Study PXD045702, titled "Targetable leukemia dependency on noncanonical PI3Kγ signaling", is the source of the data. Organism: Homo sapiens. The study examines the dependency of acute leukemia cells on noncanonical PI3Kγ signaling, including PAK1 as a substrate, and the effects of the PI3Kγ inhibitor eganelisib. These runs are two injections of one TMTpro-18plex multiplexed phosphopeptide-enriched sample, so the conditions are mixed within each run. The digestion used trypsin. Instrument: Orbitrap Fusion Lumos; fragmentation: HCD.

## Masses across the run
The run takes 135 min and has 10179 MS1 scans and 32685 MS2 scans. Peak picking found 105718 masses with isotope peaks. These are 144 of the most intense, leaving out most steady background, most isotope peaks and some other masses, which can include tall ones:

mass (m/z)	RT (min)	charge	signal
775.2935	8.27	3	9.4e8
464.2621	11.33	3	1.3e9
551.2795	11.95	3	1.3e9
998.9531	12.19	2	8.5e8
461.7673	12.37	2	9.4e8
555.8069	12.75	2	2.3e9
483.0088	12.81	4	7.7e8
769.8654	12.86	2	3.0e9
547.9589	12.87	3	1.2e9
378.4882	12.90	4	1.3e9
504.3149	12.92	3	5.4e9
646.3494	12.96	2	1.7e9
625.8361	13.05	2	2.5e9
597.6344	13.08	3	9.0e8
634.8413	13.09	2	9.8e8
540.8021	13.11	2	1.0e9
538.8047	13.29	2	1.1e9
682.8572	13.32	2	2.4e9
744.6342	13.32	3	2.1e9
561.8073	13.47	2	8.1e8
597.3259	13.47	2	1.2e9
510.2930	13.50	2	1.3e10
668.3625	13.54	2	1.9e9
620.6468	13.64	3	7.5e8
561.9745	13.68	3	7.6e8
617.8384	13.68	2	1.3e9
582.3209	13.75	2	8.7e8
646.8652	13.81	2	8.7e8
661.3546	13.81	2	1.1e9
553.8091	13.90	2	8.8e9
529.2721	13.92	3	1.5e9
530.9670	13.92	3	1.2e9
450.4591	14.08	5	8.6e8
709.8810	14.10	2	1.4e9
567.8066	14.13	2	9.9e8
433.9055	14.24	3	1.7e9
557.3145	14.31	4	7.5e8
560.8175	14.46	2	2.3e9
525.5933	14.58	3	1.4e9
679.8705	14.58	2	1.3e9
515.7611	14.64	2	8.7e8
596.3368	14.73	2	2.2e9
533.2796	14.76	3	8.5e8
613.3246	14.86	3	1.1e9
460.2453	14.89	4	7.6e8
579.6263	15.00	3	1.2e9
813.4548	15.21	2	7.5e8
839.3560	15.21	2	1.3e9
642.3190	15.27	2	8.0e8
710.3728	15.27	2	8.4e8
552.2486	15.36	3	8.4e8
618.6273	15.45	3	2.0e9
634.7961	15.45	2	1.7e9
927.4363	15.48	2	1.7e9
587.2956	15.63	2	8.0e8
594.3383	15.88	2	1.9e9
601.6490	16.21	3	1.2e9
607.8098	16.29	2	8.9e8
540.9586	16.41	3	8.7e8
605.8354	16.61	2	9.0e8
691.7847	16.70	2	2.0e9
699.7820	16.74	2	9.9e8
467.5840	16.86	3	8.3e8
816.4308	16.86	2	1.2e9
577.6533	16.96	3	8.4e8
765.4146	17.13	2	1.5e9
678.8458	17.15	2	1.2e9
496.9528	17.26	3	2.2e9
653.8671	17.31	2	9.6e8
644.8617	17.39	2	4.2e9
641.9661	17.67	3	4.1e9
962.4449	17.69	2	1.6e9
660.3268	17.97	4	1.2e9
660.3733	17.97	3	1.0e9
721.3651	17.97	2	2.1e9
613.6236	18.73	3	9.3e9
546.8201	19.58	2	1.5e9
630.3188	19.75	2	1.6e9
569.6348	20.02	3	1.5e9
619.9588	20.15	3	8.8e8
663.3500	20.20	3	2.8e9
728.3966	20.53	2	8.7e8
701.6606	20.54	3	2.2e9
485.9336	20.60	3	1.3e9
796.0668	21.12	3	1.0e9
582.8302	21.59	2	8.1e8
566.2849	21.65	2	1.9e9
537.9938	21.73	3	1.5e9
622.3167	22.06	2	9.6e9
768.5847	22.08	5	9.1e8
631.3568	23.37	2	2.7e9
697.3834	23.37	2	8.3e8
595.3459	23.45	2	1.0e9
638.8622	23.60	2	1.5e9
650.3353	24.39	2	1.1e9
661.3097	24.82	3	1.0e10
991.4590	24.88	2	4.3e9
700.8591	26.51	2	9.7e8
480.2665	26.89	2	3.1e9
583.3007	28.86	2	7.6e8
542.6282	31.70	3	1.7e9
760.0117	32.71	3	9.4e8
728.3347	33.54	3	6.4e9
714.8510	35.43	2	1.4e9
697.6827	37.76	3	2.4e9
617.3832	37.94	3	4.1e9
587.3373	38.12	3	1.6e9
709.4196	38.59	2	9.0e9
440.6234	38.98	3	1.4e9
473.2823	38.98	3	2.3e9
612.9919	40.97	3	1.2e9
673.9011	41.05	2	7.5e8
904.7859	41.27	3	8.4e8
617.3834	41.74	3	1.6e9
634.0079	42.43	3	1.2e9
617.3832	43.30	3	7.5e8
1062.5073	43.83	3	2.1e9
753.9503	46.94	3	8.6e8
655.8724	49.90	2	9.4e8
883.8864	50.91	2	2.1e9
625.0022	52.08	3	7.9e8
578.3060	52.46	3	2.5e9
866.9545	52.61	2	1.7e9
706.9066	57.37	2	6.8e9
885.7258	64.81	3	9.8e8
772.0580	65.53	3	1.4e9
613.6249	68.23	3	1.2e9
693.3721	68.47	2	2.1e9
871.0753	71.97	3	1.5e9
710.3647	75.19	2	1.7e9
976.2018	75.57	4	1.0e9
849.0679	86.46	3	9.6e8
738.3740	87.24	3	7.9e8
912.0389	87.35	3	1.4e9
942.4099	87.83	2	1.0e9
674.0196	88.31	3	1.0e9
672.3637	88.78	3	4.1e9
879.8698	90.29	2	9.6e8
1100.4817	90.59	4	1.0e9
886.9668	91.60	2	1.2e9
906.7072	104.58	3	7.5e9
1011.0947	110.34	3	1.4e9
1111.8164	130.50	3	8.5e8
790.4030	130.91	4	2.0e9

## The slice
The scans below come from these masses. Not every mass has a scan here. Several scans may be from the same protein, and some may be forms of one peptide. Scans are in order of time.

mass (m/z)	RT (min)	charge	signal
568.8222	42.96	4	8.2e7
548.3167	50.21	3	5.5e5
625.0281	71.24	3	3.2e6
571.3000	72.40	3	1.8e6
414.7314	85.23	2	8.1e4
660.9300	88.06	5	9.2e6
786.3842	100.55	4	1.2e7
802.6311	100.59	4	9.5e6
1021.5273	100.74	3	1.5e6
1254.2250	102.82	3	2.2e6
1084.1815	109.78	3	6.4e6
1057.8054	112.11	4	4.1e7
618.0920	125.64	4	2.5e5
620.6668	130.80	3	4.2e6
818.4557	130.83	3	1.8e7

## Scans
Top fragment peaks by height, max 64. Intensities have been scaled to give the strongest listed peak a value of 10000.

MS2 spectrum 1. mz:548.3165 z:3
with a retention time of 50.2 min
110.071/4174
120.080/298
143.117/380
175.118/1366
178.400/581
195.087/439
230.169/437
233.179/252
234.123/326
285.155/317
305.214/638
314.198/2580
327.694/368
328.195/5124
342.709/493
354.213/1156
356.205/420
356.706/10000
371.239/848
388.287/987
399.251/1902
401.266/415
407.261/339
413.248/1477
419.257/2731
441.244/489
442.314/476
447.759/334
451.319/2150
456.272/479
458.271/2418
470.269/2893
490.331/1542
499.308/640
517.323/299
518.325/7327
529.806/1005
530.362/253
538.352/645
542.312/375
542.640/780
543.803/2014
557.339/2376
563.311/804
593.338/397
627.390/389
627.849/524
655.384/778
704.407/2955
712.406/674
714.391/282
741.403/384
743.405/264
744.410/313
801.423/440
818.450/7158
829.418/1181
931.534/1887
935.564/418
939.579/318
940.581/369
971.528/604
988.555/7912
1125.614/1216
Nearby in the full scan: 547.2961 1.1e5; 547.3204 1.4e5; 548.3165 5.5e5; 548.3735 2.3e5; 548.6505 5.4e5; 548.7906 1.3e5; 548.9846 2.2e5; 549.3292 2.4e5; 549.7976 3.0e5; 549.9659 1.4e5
Matched peaks: y1 +R = 175.118; y3 +PV = 371.239; y4 +S = 458.271; y5 +V = 557.339; y6 +F = 704.407; y7 +N = 818.450; y8 +I = 931.534; y9 +G = 988.555; y10 +H = 1125.614; y10^2+ = 563.311; b1 +(tmtpro)-N = 419.257; b2 +V = 518.325; b3 +H = 655.384; b3^2+ = 328.195; b4 +G = 712.406; b4^2+ = 356.706; b5^2+ +I = 413.248; b6^2+ +N = 470.269; b7^2+ +F = 543.803; b8^2+ +V = 593.338; y3-NH3 = 354.213; y4-NH3 = 441.244; y7-NH3 = 801.423; y9-NH3 = 971.528; b9-H2O^2+ = 627.849; a2 = 490.331; a3 = 627.390; precursor-H2O^3+ = 542.312; precursor-NH3^3+ = 542.640; int HG = 195.087; int GIN = 285.155; immonium H = 110.071; immonium F = 120.080; tag ion = 305.214
Proposed peptide: (tmtpro)-NVHGINFVSPVR - firm
Protein: Dipeptidyl peptidase 1 (CTSC, P53634)

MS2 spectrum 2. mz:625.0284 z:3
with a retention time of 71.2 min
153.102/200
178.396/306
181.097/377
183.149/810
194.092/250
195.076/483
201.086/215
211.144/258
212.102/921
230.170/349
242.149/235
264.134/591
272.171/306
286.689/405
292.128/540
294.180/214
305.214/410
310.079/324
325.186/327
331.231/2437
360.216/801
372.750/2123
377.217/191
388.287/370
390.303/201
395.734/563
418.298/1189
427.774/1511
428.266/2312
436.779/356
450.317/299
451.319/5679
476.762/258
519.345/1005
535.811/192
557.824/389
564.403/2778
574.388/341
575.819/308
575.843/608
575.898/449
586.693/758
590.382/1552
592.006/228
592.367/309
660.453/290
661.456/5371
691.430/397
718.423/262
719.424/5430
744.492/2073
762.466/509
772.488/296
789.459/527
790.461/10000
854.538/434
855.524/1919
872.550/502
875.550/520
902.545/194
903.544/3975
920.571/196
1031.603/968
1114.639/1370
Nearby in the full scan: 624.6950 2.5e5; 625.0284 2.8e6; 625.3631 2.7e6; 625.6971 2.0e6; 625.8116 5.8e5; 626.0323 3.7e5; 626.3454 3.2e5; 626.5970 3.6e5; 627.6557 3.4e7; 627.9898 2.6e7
Matched peaks: y1 +K(tmtpro) = 451.319; y2 +L = 564.403; y3 +P = 661.456; y3^2+ = 331.231; b1 +(tmtpro)-L = 418.298; b2 +T = 519.345; b3 +A = 590.382; b4 +E = 719.424; b5 +A = 790.461; b6 +I = 903.544; b7 +Q = 1031.603; y4-H3PO4 = 744.492; y4-H3PO4^2+ = 372.750; y5-H3PO4 = 872.550; y5-H3PO4^2+ = 436.779; y5-H2O^2+ = 476.762; b8-H3PO4 = 1114.639; a1 = 390.303; a4 = 691.430; a5 = 762.466; a6 = 875.550; precursor-H3PO4^3+ = 592.367; int PL-CO = 183.149; int AE = 201.086; int PL = 211.144; int IQ = 242.149; int QT(ph) = 310.079; tag ion = 305.214
Proposed peptide: (tmtpro)-LTAEAIQT(ph)PLK(tmtpro) - firm
Protein: Borealin (CDCA8, Q53HL2)

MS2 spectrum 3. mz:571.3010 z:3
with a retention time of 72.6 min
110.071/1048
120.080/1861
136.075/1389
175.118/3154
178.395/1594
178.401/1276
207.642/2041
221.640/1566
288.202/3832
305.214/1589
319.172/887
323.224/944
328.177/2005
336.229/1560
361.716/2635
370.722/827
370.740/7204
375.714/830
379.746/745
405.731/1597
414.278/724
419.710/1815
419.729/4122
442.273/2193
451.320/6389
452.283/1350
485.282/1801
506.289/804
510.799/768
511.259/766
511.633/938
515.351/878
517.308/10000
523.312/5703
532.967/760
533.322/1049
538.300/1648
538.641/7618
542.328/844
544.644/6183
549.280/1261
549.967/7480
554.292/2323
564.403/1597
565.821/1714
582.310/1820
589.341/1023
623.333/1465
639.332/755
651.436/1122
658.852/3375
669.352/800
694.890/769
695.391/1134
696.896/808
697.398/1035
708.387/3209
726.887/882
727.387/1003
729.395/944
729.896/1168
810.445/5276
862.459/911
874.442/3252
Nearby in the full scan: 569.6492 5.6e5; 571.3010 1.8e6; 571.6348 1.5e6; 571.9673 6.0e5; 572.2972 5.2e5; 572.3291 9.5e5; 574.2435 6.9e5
Matched peaks: y1 +R = 175.118; y2 +I = 288.202; y4 +NM(ox) = 549.280; y7 +PLD = 874.442; b2 +(tmtpro)-PL = 515.351; b3^2+ +R = 336.229; b4^2+ +S(ph) = 419.729; b7^2+ +PLD = 582.310; b8^2+ +N = 639.332; y4-CH4SO = 485.282; y7-CH4SO = 810.445; b4-H3PO4^2+ = 370.740; b7-H3PO4^2+ = 533.322; precursor-H3PO4^3+ = 538.641; precursor-CH4SO^3+ = 549.967; tag ion = 305.214
Proposed peptide: (tmtpro)-PLRS(ph)PLDNM(ox)IR - firm
Protein: Transcription factor ETV6 (ETV6, P41212)

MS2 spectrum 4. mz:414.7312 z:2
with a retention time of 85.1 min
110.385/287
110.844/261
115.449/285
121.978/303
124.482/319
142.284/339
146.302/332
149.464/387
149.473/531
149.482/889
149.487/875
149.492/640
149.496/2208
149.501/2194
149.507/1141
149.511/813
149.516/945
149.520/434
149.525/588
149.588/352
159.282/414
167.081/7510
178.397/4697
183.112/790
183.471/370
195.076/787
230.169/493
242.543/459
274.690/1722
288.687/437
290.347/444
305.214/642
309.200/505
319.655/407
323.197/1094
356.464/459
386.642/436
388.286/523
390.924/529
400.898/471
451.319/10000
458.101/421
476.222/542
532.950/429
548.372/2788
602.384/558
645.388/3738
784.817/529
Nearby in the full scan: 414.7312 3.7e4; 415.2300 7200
Matched peaks: nothing assigned
Proposed peptide: not identified

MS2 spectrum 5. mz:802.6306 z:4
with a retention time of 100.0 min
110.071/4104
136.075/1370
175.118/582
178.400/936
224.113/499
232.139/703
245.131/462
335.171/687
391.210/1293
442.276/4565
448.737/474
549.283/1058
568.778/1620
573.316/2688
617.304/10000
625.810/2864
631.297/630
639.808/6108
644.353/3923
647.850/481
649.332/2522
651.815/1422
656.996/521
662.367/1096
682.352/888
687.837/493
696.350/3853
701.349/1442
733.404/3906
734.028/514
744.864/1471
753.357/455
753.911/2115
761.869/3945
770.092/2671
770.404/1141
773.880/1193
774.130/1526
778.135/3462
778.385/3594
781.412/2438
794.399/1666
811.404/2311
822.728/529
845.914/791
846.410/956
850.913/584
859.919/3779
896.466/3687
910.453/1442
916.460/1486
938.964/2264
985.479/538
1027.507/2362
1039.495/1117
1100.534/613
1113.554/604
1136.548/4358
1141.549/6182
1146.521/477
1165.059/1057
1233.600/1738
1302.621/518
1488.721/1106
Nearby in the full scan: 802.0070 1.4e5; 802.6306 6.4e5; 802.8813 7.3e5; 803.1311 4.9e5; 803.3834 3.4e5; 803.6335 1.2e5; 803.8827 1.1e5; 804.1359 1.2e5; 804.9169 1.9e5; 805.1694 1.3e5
Matched peaks: y1 +R = 175.118; y2 +G = 232.139; y4 +PI = 442.276; y5 +M = 573.316; y6 +A = 644.353; y7 +H = 781.412; y7^2+ = 391.210; y8 +E = 910.453; y9 +E = 1039.495; y10 +P = 1136.548; y10^2+ = 568.778; y11 +P = 1233.600; y11^2+ = 617.304; b2 +(tmtpro)-ED = 549.283; b3 +L = 662.367; b4 +A = 733.404; b5 +Y = 896.466; b6 +M = 1027.507; b7 +N = 1141.549; b8^2+ +H = 639.808; b9^2+ +I = 696.350; b10^2+ +M = 761.869; b11^2+ +V = 811.404; y12-H3PO4 = 1302.621; y12-H3PO4^2+ = 651.815; y13-H3PO4^2+ = 701.349; y14-H3PO4 = 1488.721; y14-H3PO4^2+ = 744.864; y15-H3PO4^2+ = 794.399; y16-H3PO4^2+ = 859.919; y17-H3PO4^2+ = 916.460; b8-NH3^2+ = 631.297; b9-NH3^2+ = 687.837; b10-NH3^2+ = 753.357; b12-H2O^2+ = 845.914; b12-NH3^2+ = 846.410; b14-H3PO4^2+ = 938.964; b17-H3PO4^2+ = 1100.534; b18-H3PO4^2+ = 1165.059; a7 = 1113.554; precursor-H3PO4^4+ = 778.135; int IM = 245.131; immonium H = 110.071; immonium Y = 136.075; precursor-H3PO4^4+ 13C = 778.385
Proposed peptide: (tmtpro)-EDLAYMNHIMVSVS(ph)PPEEHAMPIGR - firm
Protein: Transcription factor ETV6 (ETV6, P41212)

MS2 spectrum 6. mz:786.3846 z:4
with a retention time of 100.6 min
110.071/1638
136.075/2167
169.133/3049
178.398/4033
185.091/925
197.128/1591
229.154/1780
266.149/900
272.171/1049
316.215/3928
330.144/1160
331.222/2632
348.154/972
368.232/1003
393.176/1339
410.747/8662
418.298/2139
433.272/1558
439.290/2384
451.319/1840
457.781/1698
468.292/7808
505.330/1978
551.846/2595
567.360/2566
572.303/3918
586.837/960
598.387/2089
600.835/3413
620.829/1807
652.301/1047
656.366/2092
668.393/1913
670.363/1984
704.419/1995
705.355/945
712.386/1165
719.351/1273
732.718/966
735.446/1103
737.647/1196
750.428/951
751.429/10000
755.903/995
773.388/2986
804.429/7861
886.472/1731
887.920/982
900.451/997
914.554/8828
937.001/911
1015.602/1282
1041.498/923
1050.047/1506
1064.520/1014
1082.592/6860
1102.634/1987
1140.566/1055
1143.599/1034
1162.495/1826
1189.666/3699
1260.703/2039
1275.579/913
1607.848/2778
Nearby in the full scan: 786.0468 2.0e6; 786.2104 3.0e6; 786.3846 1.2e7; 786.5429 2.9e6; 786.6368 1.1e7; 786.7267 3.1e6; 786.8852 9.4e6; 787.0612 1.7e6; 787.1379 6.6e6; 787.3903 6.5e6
Matched peaks: y2 +PR = 272.171; y4 +PV = 468.292; y5 +V = 567.360; y6 +H = 704.419; y8 +PL = 914.554; y8^2+ = 457.781; y9 +T = 1015.602; y10 +S = 1102.634; y11 +S = 1189.666; y12 +A = 1260.703; y13^2+ +Y = 712.386; y14^2+ +S = 755.903; y15 +P = 1607.848; y15^2+ = 804.429; b1 +(tmtpro)-I = 418.298; b2 +S = 505.330; b3 +Y = 668.393; y18-H3PO4^2+ = 937.001; y19-H2O^2+ = 1041.498; y20-H3PO4^2+ = 1050.047; b4-H3PO4 = 751.429; int PV-CO = 169.133; int PS = 185.091; int PV = 197.128; int PSY-H2O = 330.144; int PSY = 348.154; immonium H = 110.071; immonium Y = 136.075
Proposed peptide: (tmtpro)-ISYT(ph)PPES(ph)PVPSYASSTPLHVPVPR - firm
Protein: Transcription factor ETV6 (ETV6, P41212)

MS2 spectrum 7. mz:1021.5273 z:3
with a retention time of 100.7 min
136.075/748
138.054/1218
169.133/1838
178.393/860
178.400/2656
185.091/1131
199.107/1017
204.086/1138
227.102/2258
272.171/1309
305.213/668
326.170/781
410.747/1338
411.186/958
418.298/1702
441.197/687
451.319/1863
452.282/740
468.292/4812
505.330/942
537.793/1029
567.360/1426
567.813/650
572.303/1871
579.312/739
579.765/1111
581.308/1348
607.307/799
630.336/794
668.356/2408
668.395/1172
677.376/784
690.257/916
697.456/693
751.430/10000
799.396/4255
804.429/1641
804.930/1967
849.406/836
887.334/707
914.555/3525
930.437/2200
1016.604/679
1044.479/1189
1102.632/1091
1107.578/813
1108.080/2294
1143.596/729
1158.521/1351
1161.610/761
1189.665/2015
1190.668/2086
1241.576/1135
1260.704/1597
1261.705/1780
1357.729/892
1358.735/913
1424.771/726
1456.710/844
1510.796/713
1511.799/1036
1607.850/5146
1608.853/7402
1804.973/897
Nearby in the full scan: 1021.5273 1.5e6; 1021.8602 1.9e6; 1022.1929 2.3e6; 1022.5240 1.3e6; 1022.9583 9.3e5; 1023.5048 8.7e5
Compared with scan 6, this peptide measures about 79.95 Da lighter. Recurring here: that scan's y4, y5, y8, y10, y11, y12, y15 and y15^2+.
Matched peaks: y2 +PR = 272.171; y4 +PV = 468.292; y5 +V = 567.360; y8 +PLH = 914.555; y10 +ST = 1102.632; y11 +S = 1189.665; y12 +A = 1260.704; y14 +SY = 1510.796; y15 +P = 1607.850; y15^2+ = 804.429; y21^2+ = 1107.578; b1 +(tmtpro)-I = 418.298; b2 +S = 505.330; b3 +Y = 668.395; b4 +T(ph) = 849.406; b4-H3PO4 = 751.430; b8-H3PO4 = 1161.610; b8-H2O = 1241.576; b10-H3PO4 = 1357.729; int SP = 185.091; int TP = 199.107; int PE = 227.102; int PPES = 411.186; int PPESPV = 607.307; immonium Y = 136.075; tag ion = 305.213; y15^2+ 13C = 804.930; y11 13C = 1190.668; y12 13C = 1261.705; b10-H3PO4 13C = 1358.735; y14 13C = 1511.799; y15 13C = 1608.853
Proposed peptide: (tmtpro)-ISYT(ph)PPESPVPSYASSTPLHVPVPR - firm
Protein: Transcription factor ETV6 (ETV6, P41212)

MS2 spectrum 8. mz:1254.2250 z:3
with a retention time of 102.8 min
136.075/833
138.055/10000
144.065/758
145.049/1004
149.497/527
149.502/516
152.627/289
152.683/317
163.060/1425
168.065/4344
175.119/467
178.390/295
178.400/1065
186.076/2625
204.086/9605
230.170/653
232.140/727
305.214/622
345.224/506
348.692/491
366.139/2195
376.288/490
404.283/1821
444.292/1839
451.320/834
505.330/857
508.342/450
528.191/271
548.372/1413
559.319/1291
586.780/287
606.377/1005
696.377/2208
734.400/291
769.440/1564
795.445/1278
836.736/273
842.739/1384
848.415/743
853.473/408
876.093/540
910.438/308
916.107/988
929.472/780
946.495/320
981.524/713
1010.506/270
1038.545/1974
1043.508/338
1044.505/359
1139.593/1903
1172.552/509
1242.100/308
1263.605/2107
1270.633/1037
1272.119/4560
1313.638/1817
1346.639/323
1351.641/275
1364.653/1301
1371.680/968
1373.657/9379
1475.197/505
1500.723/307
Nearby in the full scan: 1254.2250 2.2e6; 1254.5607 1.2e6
Matched peaks: y1 +R = 175.119; y2 +G = 232.140; y3 +L = 345.224; y4 +V = 444.292; y5 +D = 559.319; y6 +H = 696.377; y6^2+ = 348.692; y7 +V = 795.445; y8 +W = 981.524; y9 +G = 1038.545; y10 +T = 1139.593; y11 +M = 1270.633; y12 +T = 1371.680; y13 +E = 1500.723; b1 +(tmtpro)-V = 404.283; b2 +T = 505.330; b3 +T = 606.377; b4 +Y = 769.440; b5 +C(cam) = 929.472; b6 +N = 1043.508; b7 +E = 1172.552; a1 = 376.288; ox HexNAc fragment = 138.055; ox HexNAc fragment = 144.065; ox HexNAc-2H2O = 168.065; ox HexNAc-H2O = 186.076; ox HexNAc = 204.086; ox HexHexNAc = 366.139; ox Hex2HexNAc = 528.191; Y0^3+ = 848.415; Y1^3+ = 916.107; Y0^2+ = 1272.119; Y1^2+ = 1373.657; Y2^2+ = 1475.197; immonium Y = 136.075; tag ion = 305.214; b6 13C = 1044.505
Proposed peptide: (tmtpro)-VTTYC(cam)N(HexNAc2Hex5)ETMTGWVHDVLGR isolated at M+1 - good
Protein: Dipeptidyl peptidase 1 (CTSC, P53634)

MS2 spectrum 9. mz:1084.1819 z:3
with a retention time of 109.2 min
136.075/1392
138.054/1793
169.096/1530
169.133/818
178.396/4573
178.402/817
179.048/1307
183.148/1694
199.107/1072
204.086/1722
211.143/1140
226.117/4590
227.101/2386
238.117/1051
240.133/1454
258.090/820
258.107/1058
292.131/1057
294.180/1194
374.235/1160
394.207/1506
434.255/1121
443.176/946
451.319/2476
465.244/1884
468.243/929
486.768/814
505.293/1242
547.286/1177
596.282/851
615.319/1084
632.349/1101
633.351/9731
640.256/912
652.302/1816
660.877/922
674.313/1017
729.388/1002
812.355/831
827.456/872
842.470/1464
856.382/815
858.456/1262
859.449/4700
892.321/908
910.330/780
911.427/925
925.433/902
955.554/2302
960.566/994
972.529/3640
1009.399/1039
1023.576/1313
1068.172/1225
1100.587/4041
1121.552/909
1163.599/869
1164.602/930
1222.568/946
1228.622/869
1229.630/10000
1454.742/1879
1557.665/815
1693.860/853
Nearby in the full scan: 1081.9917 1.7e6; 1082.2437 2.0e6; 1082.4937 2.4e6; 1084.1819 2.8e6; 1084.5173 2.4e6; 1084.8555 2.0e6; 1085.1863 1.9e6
Matched peaks: y13 = 1222.568; y16 +PGT(ph) = 1557.665; b1 +(tmtpro)-E = 434.255; b2 +A = 505.293; b3 +Q = 633.351; b5 +PE = 859.449; b6 +L = 972.529; b7 +Q = 1100.587; b8 +E = 1229.630; b10 +PQ = 1454.742; b13 +PAA = 1693.860; int APG = 226.117; int PAA = 240.133; int PQPA = 394.207; int PQPAA = 465.244; int QPEL = 468.243
Proposed peptide: (tmtpro)-EAQPELQEPQPAAPGT(ph)PGGFSEVMGSALA - fair / (tmtpro)-EAQPELQEPQPAAPGTPGGFS(ph)EVMGSALA - speculative / (tmtpro)-EAQPELQEPQPAAPGTPGGFSEVMGS(ph)ALA - speculative
The site of the modification is ambiguous.
Protein: tRNA-dihydrouridine(16/17) synthase [NAD(P)(+)]-like (DUS1L, Q6P1R4)

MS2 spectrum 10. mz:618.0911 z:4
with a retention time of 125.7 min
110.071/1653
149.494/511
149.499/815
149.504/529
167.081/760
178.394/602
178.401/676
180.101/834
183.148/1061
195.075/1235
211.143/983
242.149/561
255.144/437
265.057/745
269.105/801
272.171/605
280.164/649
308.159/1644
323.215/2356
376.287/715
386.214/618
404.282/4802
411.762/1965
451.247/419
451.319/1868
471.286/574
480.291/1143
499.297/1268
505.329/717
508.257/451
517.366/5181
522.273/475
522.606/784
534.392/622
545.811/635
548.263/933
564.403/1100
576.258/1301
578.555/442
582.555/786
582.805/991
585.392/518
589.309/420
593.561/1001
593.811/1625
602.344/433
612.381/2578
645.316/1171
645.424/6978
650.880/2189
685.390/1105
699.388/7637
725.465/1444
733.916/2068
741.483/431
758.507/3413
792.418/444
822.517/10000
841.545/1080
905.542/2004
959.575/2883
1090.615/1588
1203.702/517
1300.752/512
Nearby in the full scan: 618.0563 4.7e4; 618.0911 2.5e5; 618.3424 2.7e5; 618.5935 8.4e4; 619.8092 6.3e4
Matched peaks: y2 +PR = 272.171; y3 +N = 386.214; y4 +L = 499.297; y5 +I = 612.381; y6 +L = 725.465; y7 +P = 822.517; y7^2+ = 411.762; y8 +H = 959.575; y8^2+ = 480.291; y9 +M = 1090.615; y9^2+ = 545.811; y10 +I = 1203.702; y11 +P = 1300.752; y11^2+ = 650.880; y13^3+ +PS(ph) = 522.273; b1 +(tmtpro)-V = 404.282; b2 +I = 517.366; b3 +Q = 645.424; b4 +L = 758.507; b5 +M(ox) = 905.542; y2-NH3 = 255.144; y12-H3PO4^2+ = 685.390; y13-H3PO4^2+ = 733.916; b4-NH3 = 741.483; b5-CH4SO = 841.545; a1 = 376.287; int PI-CO = 183.148; int PI = 211.143; int IQ = 242.149; int PS(ph) = 265.057; int MH = 269.105; immonium H = 110.071; y13^3+ 13C = 522.606
Proposed peptide: (tmtpro)-VIQLM(ox)PS(ph)PIMHPLILNPR - firm
Protein: Transcription factor ETV6 (ETV6, P41212)

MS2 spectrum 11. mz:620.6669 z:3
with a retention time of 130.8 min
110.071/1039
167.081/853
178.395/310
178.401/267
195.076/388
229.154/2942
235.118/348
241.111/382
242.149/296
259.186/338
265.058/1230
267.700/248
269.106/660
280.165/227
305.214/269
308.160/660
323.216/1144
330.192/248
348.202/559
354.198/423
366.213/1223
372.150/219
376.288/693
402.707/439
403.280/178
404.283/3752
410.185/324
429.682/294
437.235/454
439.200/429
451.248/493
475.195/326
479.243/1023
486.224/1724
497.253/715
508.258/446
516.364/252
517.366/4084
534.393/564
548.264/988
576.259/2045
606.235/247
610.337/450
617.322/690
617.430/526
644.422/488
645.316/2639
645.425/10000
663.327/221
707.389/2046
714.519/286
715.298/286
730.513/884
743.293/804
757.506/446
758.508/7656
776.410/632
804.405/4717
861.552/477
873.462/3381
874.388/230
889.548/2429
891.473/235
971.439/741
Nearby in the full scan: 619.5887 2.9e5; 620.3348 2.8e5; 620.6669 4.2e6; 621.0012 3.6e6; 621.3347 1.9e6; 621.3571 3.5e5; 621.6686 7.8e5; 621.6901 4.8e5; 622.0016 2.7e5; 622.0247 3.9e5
Relative to scan 10, the neutral mass is about 609.36 Da lighter. Recurring here: scan 10's b1, b2, b3 and b4.
Matched peaks: y2 +PL = 229.154; y3 +H = 366.213; y4 +M = 497.253; y5 +I = 610.337; y6 +P = 707.389; y6^2+ = 354.198; y7 +S(ph) = 874.388; y8 +P = 971.439; y8^2+ = 486.224; b1 +(tmtpro)-V = 404.283; b2 +I = 517.366; b3 +Q = 645.425; b4 +L = 758.508; b5 +M = 889.548; y3-H2O = 348.202; y4-H2O = 479.243; y7-H3PO4 = 776.410; y8-H3PO4 = 873.462; y8-H3PO4^2+ = 437.235; a1 = 376.288; a3 = 617.430; a4 = 730.513; a5 = 861.552; int HP = 235.118; int MH-CO = 241.111; int IQ = 242.149; int PS(ph) = 265.058; int MH = 269.106; int PS(ph)PI = 475.195; int PS(ph)PIM = 606.235; int PS(ph)PIMH = 743.293; immonium H = 110.071; tag ion = 305.214
Proposed peptide: (tmtpro)-VIQLMPS(ph)PIMHPL - firm
Protein: Transcription factor ETV6 (ETV6, P41212)

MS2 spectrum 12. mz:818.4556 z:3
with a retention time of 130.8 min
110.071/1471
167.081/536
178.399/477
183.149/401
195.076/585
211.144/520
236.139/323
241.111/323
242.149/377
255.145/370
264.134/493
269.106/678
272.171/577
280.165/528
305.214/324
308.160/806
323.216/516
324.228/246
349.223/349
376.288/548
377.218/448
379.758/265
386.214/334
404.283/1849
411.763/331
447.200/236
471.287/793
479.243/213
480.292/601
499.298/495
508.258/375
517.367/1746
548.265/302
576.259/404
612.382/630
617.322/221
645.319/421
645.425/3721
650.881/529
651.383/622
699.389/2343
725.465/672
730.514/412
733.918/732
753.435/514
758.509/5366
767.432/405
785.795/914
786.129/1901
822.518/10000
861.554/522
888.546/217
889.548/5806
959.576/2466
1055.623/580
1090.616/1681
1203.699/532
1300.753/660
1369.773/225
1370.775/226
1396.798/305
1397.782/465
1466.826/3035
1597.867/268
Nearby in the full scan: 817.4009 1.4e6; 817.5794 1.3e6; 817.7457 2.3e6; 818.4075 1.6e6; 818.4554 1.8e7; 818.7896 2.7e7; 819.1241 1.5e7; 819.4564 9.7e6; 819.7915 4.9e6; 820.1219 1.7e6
Relative to scan 10, this peptide measures about 15.99 Da lighter. The peaks in common include scan 10's y7, y7^2+, y8, y8^2+, y9, y10, y11 and y11^2+. Shifted by that mass: scan 10's b5 to 889.548.
Matched peaks: y2 +PR = 272.171; y3 +N = 386.214; y4 +L = 499.298; y5 +I = 612.382; y6 +L = 725.465; y7 +P = 822.518; y7^2+ = 411.763; y8 +H = 959.576; y8^2+ = 480.292; y9 +M = 1090.616; y10 +I = 1203.699; y11 +P = 1300.753; y11^2+ = 650.881; b1 +(tmtpro)-V = 404.283; b2 +I = 517.367; b3 +Q = 645.425; b4 +L = 758.509; b5 +M = 889.548; y2-NH3 = 255.145; y12-H3PO4 = 1369.773; y13-H3PO4 = 1466.826; y13-H3PO4^2+ = 733.918; y14-H3PO4 = 1597.867; b7-H3PO4 = 1055.623; b10-H3PO4 = 1396.798; b11-H3PO4^2+ = 767.432; a1 = 376.288; a4 = 730.514; a5 = 861.554; precursor-H3PO4^3+ = 785.795; int PI-CO = 183.149; int PI = 211.144; int MH-CO = 241.111; int IQ = 242.149; int MH = 269.106; int PLI = 324.228; int PIMH = 479.243; immonium H = 110.071; tag ion = 305.214; y11^2+ 13C = 651.383; precursor-H3PO4^3+ 13C = 786.129; y12-H3PO4 13C = 1370.775
Proposed peptide: (tmtpro)-VIQLMPS(ph)PIMHPLILNPR - firm
Protein: Transcription factor ETV6 (ETV6, P41212)

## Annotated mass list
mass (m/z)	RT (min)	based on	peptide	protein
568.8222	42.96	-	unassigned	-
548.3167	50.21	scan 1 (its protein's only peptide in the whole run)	(tmtpro)-NVHGINFVSPVR	CTSC (rests on one peptide)
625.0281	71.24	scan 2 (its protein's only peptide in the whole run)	(tmtpro)-LTAEAIQT(ph)PLK(tmtpro)	CDCA8 (rests on one peptide)
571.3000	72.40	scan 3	(tmtpro)-PLRS(ph)PLDNM(ox)IR	ETV6
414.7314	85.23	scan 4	unassigned	-
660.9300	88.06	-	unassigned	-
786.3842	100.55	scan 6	(tmtpro)-ISYT(ph)PPES(ph)PVPSYASSTPLHVPVPR	ETV6
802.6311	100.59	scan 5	(tmtpro)-EDLAYMNHIMVSVS(ph)PPEEHAMPIGR	ETV6
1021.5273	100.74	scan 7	(tmtpro)-ISYT(ph)PPESPVPSYASSTPLHVPVPR	ETV6
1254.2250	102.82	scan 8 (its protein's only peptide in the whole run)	(tmtpro)-VTTYC(cam)N(HexNAc2Hex5)ETMTGWVHDVLGR isolated at M+1	CTSC (rests on one peptide)
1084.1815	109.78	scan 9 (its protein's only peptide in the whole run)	(tmtpro)-EAQPELQEPQPAAPGT(ph)PGGFSEVMGSALA (site uncertain)	DUS1L (rests on one peptide)
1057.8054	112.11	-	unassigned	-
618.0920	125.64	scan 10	(tmtpro)-VIQLM(ox)PS(ph)PIMHPLILNPR	ETV6
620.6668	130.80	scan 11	(tmtpro)-VIQLMPS(ph)PIMHPL	ETV6
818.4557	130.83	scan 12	(tmtpro)-VIQLMPS(ph)PIMHPLILNPR	ETV6

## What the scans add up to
- Scans 1 and 8: 2 peptides of Dipeptidyl peptidase 1 (CTSC, P53634). These scans cover residues 114-132 and 239-250 of its 463 residues.
- Scans 3, 5, 6, 7, 10, 11 and 12: 5 peptides of Transcription factor ETV6 (ETV6, P41212). These scans cover residues 15-39, 200-210, 265-282 and 310-334 of its 452 residues.